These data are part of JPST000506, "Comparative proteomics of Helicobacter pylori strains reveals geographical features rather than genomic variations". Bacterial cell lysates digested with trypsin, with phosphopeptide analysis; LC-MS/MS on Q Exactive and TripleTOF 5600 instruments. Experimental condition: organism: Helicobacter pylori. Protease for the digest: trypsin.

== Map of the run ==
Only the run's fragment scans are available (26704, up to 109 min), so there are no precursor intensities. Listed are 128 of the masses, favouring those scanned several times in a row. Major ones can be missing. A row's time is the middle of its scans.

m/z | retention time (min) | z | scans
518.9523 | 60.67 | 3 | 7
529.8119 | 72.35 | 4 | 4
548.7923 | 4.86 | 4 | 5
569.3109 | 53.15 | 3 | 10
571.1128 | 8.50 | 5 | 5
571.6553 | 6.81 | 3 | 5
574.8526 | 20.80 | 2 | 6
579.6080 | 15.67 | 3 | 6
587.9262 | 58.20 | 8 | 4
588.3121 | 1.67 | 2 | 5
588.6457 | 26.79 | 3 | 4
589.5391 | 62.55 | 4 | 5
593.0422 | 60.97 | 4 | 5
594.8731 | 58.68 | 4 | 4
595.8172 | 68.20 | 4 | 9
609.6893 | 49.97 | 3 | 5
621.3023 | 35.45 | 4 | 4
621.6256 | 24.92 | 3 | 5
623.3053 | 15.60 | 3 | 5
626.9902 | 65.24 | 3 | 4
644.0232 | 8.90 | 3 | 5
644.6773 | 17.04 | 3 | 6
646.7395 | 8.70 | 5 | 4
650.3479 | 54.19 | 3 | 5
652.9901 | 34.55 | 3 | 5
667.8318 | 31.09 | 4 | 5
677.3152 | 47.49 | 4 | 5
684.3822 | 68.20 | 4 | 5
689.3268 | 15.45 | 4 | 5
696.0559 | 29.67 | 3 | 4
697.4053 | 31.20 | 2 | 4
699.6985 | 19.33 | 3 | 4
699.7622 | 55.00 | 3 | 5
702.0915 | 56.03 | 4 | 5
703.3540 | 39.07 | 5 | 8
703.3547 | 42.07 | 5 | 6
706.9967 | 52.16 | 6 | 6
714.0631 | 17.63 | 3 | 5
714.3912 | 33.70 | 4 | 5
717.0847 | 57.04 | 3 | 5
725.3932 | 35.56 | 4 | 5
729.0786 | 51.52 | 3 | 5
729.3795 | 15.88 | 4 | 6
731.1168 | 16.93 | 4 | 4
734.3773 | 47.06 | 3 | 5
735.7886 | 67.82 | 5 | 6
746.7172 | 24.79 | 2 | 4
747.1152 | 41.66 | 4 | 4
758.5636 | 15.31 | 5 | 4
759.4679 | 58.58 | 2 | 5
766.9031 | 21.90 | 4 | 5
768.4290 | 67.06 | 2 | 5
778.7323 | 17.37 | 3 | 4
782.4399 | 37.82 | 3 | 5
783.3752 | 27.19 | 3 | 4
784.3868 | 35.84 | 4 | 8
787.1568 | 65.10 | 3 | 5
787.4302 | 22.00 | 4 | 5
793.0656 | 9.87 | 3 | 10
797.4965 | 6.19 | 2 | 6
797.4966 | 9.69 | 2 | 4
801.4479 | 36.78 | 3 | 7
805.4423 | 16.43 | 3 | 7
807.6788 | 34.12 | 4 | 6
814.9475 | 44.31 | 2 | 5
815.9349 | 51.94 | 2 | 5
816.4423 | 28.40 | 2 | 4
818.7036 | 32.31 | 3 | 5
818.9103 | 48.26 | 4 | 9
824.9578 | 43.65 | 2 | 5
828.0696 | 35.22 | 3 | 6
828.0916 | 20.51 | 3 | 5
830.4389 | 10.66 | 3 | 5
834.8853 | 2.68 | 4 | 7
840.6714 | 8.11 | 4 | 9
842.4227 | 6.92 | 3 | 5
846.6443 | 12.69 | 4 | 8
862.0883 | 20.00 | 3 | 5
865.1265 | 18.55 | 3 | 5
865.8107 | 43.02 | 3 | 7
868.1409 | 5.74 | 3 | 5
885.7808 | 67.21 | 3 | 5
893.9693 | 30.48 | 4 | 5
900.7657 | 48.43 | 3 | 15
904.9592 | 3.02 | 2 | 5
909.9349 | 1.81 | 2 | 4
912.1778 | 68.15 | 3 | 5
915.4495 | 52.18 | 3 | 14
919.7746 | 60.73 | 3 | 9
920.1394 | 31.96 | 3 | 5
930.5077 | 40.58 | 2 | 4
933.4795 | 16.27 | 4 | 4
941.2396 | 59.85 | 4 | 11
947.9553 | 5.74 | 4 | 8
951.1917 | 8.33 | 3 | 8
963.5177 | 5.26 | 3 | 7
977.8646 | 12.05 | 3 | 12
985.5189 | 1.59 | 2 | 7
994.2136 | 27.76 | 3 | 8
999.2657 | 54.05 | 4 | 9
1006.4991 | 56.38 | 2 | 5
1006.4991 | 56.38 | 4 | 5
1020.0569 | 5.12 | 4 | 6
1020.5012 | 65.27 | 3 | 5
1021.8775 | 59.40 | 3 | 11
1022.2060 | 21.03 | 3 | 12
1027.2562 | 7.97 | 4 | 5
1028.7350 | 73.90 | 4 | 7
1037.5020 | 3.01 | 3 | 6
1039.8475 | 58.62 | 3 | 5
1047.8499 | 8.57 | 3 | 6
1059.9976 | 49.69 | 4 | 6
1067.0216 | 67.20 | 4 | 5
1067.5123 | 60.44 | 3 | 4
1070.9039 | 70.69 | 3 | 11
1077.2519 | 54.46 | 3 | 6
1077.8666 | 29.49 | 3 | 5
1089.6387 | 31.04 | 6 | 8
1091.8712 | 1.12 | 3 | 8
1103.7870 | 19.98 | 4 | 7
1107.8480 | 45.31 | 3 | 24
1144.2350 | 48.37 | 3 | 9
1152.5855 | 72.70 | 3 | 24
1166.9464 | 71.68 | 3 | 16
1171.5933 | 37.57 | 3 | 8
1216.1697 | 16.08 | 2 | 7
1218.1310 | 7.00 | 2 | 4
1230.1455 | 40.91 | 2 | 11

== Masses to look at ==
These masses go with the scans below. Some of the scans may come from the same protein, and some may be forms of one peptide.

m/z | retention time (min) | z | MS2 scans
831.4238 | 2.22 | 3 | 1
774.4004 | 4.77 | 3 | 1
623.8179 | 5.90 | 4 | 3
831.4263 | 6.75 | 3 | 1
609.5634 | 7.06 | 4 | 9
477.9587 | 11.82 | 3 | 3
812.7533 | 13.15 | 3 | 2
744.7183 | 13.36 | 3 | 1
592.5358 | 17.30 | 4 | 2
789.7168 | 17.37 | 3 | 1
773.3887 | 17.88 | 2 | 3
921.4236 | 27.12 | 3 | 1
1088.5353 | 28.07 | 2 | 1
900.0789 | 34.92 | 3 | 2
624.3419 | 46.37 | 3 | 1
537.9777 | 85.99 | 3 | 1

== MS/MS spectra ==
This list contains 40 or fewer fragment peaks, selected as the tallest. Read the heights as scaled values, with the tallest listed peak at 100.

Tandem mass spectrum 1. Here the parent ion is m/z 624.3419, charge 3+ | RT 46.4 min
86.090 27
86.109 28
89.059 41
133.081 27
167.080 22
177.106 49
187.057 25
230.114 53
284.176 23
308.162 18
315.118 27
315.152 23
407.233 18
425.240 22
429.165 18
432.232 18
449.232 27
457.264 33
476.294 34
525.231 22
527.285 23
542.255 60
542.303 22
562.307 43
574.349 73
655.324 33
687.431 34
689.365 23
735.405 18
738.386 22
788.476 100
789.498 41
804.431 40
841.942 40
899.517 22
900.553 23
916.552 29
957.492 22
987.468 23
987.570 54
Shortlist:
1) DAQNLLTQAQTIVNTLK (99%)
From: HopQ (hopQ, Q3KRW5)
Labelled peaks: 788.476 (y7), 574.349 (y5), 542.255 (b5), 987.570 (y9), 230.114 (internal TQ), 687.431 (y6), 457.264 (y4-H2O), 655.324 (b6), 916.552 (y8), 315.118 (b3), 525.231 (b5-NH3), 738.386 (b7-H2O), 899.517 (y8-NH3), 429.165 (b4)

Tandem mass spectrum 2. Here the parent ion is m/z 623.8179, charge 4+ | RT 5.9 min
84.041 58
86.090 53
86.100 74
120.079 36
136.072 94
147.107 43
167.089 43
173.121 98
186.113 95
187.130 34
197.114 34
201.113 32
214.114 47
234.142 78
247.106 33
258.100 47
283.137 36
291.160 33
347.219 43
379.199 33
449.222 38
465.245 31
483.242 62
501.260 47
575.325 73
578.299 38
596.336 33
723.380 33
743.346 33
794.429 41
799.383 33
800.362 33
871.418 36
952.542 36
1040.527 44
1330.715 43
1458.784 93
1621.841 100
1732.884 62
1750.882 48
Shortlist:
1) NVSLSIEQYEAIH(cam)EAYQILSK (20%)
2) NVSLSIE(cam)QYEAIHEAYQILSK (5%)
3) NVSLSIEQYEAIHE(cam)AYQILSK (5%)
From: HopQ (hopQ, Q3KRW5), if the peptide is right
Labelled peaks for the first candidate: 1621.841 (y13), 136.072 (imm Y), 1458.784 (y12), 234.142 (y2), 483.242 (b5-H2O), 1732.884 (y14-NH3), 84.041 (imm E-H2O), 501.260 (b5), 214.114 (b2), 347.219 (y3), 147.107 (y1), 871.418 (b8), 283.137 (b3-H2O), 596.336 (b6-H2O), 379.199 (internal AIH(cam))

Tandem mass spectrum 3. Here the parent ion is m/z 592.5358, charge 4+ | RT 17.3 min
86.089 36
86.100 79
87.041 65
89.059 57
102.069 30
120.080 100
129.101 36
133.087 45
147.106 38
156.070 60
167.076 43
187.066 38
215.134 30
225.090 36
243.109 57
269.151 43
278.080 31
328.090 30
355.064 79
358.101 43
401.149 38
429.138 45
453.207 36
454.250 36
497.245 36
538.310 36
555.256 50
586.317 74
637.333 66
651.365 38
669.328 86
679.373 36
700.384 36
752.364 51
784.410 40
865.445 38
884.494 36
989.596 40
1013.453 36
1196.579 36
Shortlist:
1) EMDALDSHLLAFLNQNTNAIH (60%)
From: Uncharacterized protein (HGK51_01605, A0ABD7CBE4), if the peptide is right
Labelled peaks: 120.080 (imm F), 669.328 (y6), 86.100 (imm L/I), 586.317 (y10++), 429.138 (b4-H2O), 269.151 (y2), 358.101 (b3-H2O), 454.250 (y4), 1196.579 (b11)

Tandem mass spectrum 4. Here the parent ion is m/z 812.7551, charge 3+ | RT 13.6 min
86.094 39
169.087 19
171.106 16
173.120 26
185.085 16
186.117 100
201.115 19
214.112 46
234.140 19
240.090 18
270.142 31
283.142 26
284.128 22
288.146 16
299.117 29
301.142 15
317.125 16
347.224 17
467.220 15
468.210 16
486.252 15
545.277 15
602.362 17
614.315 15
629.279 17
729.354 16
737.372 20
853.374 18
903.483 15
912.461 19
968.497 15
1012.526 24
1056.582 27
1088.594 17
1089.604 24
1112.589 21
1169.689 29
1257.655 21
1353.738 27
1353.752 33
Shortlist:
1) NVSLSIEQYEAIHEAYQILSK picked at isotope +1 (80%)
From: HopQ (hopQ, Q3KRW5), if the peptide is right
Labelled peaks: 186.117 (a2), 214.112 (b2), 86.094 (imm L/I), 270.142 (internal SLS-H2O), 283.142 (b3-H2O), 1089.604 (y9 iso1), 284.128 (b3-NH3), 234.140 (y2), 347.224 (y3), 1088.594 (y9), 288.146 (internal SLS), 301.142 (b3), 614.315 (b6)

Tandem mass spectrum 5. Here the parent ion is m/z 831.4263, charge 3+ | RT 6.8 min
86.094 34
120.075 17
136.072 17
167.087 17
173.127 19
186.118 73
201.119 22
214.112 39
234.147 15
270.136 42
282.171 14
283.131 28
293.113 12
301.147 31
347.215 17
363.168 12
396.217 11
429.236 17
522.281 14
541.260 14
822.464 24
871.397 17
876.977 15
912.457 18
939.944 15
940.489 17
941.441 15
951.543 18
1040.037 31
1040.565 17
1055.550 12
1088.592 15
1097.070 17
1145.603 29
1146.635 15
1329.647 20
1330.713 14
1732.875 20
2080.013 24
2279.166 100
Shortlist:
1) NVSLSIEQYEAIH(cam)EAYQILSK (30%)
From: HopQ (hopQ, Q3KRW5), if the peptide is right
Labelled peaks: 2279.166 (y19), 186.118 (a2), 214.112 (b2), 86.094 (imm L/I), 301.147 (b3), 1040.037 (y17++), 1145.603 (y9), 283.131 (b3-H2O), 822.464 (y7), 201.119 (internal SL), 1329.647 (b12-H2O), 1732.875 (y14-NH3), 173.127 (internal SL-CO), 951.543 (y8), 871.397 (b15++), 234.147 (y2), 939.944 (y15++), 293.113 (internal YE), 363.168 (internal AYQ), 396.217 (b4-H2O)

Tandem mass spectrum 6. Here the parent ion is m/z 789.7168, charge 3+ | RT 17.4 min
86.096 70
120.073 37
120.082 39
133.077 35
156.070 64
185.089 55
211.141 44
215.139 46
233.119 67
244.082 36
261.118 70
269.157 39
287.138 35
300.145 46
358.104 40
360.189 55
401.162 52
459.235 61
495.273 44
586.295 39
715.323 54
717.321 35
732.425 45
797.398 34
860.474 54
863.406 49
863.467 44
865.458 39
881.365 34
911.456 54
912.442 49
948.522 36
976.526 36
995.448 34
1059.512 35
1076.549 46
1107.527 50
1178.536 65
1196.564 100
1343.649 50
Shortlist:
1) EMDALDSHLLAFLNQNTNAIH (90%)
From: Uncharacterized protein (HGK51_01605, A0ABD7CBE4)
Labelled peaks: 1196.564 (b11), 86.096 (imm L/I), 1178.536 (b11-H2O), 911.456 (y8), 1343.649 (b12), 1107.527 (b10-H2O), 358.104 (b3-H2O), 120.082 (imm F), 269.157 (y2), 586.295 (y10++), 287.138 (internal TNA), 881.365 (b8-H2O), 797.398 (y7)

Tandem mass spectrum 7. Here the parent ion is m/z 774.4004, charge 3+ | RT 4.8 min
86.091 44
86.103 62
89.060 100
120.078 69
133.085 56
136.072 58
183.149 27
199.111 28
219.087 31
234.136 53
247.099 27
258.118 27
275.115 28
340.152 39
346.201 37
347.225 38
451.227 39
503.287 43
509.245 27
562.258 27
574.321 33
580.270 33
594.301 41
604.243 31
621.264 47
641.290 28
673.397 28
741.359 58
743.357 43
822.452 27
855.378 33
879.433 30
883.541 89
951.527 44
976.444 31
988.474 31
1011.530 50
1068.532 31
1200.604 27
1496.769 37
Shortlist:
1) VSLSIEQYEAIHEAYQILSK (85%)
From: HopQ (hopQ, Q3KRW5)
Labelled peaks: 136.072 (imm Y), 741.359 (b13-H2O++), 234.136 (y2), 1011.530 (y17++), 951.527 (y8), 347.225 (y3), 822.452 (y7)

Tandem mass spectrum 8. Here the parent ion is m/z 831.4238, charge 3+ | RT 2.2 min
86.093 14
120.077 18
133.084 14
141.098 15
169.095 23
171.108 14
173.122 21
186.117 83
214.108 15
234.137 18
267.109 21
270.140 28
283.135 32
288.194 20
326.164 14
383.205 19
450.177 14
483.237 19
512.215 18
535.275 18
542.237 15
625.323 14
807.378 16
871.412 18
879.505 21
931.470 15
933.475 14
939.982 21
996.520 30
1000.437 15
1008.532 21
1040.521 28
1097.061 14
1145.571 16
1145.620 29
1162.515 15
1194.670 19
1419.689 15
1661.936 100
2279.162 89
Shortlist: none found

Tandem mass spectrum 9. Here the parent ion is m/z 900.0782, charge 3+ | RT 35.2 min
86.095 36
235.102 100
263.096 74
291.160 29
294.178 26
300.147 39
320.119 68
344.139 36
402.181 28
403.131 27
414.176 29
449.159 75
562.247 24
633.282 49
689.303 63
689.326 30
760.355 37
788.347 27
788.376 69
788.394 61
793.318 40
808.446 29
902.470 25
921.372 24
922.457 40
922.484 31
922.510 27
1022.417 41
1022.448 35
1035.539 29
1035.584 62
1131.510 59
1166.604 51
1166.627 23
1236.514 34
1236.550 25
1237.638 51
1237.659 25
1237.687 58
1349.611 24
Shortlist:
1) (cam)-MGLC(cam)FQVLDDIIDVTQDEEESGK (15%)
2) MGLC(cam)FQVLD(cam)DIIDVTQDEEESGK (5%)
3) MGLC(cam)FQVLDD(cam)IIDVTQDEEESGK (5%)
From: Polyprenyl synthetase family protein (C2842_04750, A0AAC8N0N9), if the peptide is right
Labelled peaks for the first candidate: 1022.417 (y9), 793.318 (y7), 86.095 (imm L/I), 1236.514 (y11), 921.372 (y8), 1349.611 (b11)

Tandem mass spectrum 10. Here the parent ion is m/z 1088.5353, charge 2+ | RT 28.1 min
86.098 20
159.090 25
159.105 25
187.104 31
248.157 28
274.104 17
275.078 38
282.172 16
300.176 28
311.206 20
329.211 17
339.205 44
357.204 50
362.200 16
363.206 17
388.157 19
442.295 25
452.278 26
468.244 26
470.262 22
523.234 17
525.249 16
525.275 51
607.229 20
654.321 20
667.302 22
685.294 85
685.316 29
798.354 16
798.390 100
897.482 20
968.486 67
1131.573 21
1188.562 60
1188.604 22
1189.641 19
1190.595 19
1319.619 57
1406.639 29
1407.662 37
Shortlist:
1) SVLGLWNSMGYAVIC(cam)GGYTK (99%)
From: HopQ (hopQ, Q3KRW5)
Labelled peaks: 798.390 (y7), 685.294 (y6), 968.486 (y9), 1188.562 (y11), 1319.619 (y12), 525.275 (y5), 357.204 (b4), 339.205 (b4-H2O), 275.078 (internal C(cam)GG), 1407.662 (y13 iso1), 187.104 (b2), 1406.639 (y13), 248.157 (y2), 468.244 (y4), 452.278 (b5-H2O), 159.090 (imm W), 667.302 (y6-H2O), 1131.573 (y10), 86.098 (imm L/I), 897.482 (y8), 388.157 (internal WNS), 1190.595 (b11-H2O), 282.172 (b3-H2O)

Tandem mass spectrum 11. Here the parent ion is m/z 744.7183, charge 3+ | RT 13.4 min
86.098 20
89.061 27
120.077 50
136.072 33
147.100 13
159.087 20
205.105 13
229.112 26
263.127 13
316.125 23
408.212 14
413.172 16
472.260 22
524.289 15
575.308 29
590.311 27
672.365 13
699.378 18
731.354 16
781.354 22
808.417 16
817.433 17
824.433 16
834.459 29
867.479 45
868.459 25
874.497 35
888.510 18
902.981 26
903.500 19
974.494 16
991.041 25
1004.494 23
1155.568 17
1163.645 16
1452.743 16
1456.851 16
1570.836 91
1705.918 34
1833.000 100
Shortlist:
1) LEYRRLYSVYLNYVFAY (90%)
From: HopQ (hopQ, Q3KRW5)
Labelled peaks: 1833.000 (b14), 1570.836 (b12), 867.479 (b13++), 86.098 (imm L/I), 1456.851 (b11), 1163.645 (b9-NH3), 672.365 (b10++)

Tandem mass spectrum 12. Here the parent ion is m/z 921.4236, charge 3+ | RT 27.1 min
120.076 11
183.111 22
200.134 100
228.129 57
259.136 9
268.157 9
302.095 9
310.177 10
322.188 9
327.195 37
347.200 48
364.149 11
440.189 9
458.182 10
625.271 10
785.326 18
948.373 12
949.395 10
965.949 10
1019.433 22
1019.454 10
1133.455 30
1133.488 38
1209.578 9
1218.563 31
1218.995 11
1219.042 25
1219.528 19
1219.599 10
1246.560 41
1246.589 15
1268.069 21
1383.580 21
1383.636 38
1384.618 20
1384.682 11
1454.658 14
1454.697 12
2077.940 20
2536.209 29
Shortlist:
1) NLVGGEDFFTDLVHLNAYC(cam)YDATK (90%)
From: a variant or close relative of Glycolate oxidase subunit (GlcD) (HP_0509, O25250)
Labelled peaks: 200.134 (a2), 228.129 (b2), 327.195 (b3), 1218.563 (y10), 1268.069 (y22++), 2077.940 (y17), 1454.658 (y12), 364.149 (internal FTD), 310.177 (b3-NH3), 965.949 (y16++), 302.095 (internal GED)

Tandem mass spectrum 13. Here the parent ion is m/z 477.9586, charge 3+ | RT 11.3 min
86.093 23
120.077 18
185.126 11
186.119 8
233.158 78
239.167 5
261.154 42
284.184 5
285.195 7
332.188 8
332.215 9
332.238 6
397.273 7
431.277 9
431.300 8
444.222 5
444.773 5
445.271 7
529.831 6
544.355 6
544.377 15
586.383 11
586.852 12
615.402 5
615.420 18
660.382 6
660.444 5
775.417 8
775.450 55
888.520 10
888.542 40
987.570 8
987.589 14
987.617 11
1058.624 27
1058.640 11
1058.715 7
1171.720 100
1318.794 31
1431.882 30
Shortlist:
1) LFLAVLC(cam)ALVGKK (99%)
From: a variant or close relative of Polyprenyl synthetase family protein (C2842_04750, A0AAC8N0N9)
Labelled peaks: 1171.720 (y11), 233.158 (a2), 775.450 (y7), 261.154 (b2), 888.542 (y8), 1318.794 (y12), 1431.882 (precursor), 86.093 (a1), 615.420 (y6), 544.377 (y5), 987.589 (y9), 1058.640 (y10), 185.126 (internal LA), 586.383 (y11++), 888.520 (b8), 431.300 (y4), 445.271 (b4), 285.195 (internal VGK), 529.831 (y10++), 332.238 (y3), 544.355 (b5), 444.773 (y8++), 444.222 (internal AVLC(cam))

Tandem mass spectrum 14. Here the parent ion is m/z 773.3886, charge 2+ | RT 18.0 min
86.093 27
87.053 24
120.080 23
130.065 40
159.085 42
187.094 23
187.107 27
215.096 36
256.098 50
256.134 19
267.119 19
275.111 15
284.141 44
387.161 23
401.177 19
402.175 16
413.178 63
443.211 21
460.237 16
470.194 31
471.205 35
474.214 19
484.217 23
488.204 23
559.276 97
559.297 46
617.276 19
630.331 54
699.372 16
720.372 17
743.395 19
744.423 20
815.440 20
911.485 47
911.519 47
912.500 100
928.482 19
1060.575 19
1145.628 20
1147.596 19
Shortlist:
1) DVWSFPAIAPWEK (99%)
From: Methyltransferase (HG562_00445, A0AAE7P6P9)
Labelled peaks: 413.178 (internal PWE), 630.331 (y5), 911.485 (y8), 559.297 (y4), 215.096 (b2), 470.194 (b4-H2O), 86.093 (imm L/I), 187.107 (a2), 488.204 (b4), 120.080 (imm F), 484.217 (internal APWE), 1145.628 (y10), 401.177 (b3), 617.276 (b5-H2O), 743.395 (y6)

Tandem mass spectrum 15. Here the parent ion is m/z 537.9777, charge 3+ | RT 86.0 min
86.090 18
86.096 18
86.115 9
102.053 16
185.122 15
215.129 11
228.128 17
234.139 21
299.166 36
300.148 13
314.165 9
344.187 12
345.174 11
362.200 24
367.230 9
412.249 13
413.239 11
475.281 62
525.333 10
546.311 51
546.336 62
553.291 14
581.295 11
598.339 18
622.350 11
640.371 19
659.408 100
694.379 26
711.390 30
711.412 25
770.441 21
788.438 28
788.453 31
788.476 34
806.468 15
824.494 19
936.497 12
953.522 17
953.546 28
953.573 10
Shortlist:
1) INALLDALELALQSK (99%)
From: Thiamine-phosphate synthase (thiE, A0AAE7P6I5)
Labelled peaks: 659.408 (y6), 475.281 (y4), 546.336 (y5), 299.166 (b3), 788.453 (y7), 694.379 (b7-NH3), 711.412 (b7), 362.200 (y3), 234.139 (y2), 770.441 (y7-H2O), 824.494 (b8), 640.371 (b6), 86.096 (imm L/I), 953.522 (b9), 228.128 (b2), 102.053 (imm E), 806.468 (b8-H2O), 300.148 (internal LDA), 412.249 (b4), 344.187 (y3-H2O), 936.497 (b9-NH3), 622.350 (b6-H2O), 413.239 (internal ALLD), 345.174 (y3-NH3), 525.333 (b5), 314.165 (internal ALE)

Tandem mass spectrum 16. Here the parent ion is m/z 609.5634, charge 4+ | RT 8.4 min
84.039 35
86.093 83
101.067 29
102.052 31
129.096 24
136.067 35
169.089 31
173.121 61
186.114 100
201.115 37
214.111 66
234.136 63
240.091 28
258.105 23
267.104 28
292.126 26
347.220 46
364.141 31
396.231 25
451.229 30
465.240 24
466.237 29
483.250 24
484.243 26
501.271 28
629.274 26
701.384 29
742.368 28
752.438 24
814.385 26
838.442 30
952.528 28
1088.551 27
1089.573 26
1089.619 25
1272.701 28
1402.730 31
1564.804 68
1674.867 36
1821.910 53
Shortlist:
1) NVSLSIEQYEAIHEAYQILSK (90%)
From: HopQ (hopQ, Q3KRW5)
Labelled peaks: 1564.804 (y13), 214.111 (b2), 234.136 (y2), 1821.910 (y15), 347.220 (y3), 1674.867 (y14-H2O), 838.442 (y14-NH3++), 451.229 (internal EAIH), 701.384 (y12++), 501.271 (b5), 1272.701 (y11), 1088.551 (y9), 484.243 (b5-NH3), 396.231 (b4-H2O), 483.250 (b5-H2O)

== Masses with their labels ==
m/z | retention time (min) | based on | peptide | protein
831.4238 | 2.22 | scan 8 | unknown | -
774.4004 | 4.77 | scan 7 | VSLSIEQYEAIHEAYQILSK | hopQ
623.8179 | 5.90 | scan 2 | NVSLSIEQYEAIH(cam)EAYQILSK (only a guess) | hopQ, if the peptide is right
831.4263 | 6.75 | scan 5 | NVSLSIEQYEAIH(cam)EAYQILSK (only a guess) | hopQ, if the peptide is right
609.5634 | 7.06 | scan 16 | NVSLSIEQYEAIHEAYQILSK | hopQ
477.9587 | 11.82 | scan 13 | LFLAVLC(cam)ALVGKK | a variant or close relative of Polyprenyl synthetase family protein (A0AAC8N0N9)
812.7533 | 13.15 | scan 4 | NVSLSIEQYEAIHEAYQILSK picked at isotope +1 (uncertain) | hopQ, if the peptide is right
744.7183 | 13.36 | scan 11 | LEYRRLYSVYLNYVFAY | hopQ
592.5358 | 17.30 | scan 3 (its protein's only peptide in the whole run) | EMDALDSHLLAFLNQNTNAIH (uncertain) | Uncharacterized protein (A0ABD7CBE4), if the peptide is right (rests on one peptide)
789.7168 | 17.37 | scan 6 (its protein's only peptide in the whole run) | EMDALDSHLLAFLNQNTNAIH | Uncharacterized protein (A0ABD7CBE4) (rests on one peptide)
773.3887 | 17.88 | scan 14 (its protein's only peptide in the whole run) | DVWSFPAIAPWEK | Methyltransferase (A0AAE7P6P9) (rests on one peptide)
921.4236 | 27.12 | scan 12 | NLVGGEDFFTDLVHLNAYC(cam)YDATK | a variant or close relative of Glycolate oxidase subunit (GlcD) (O25250)
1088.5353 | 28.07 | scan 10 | SVLGLWNSMGYAVIC(cam)GGYTK | hopQ
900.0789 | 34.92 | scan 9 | (cam)-MGLC(cam)FQVLDDIIDVTQDEEESGK (only a guess) | Polyprenyl synthetase family protein (A0AAC8N0N9), if the peptide is right
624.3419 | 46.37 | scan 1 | DAQNLLTQAQTIVNTLK | hopQ
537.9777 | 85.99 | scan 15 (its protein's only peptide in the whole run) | INALLDALELALQSK | thiE (rests on one peptide)

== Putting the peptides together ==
- Scans 1, 7, 10, 11 and 16: 5 peptides of HopQ (hopQ, Q3KRW5). These scans cover residues 109-128, 175-195, 239-255 and 623-639 of its 639 residues. Scans 2, 4 and 5 may belong here too.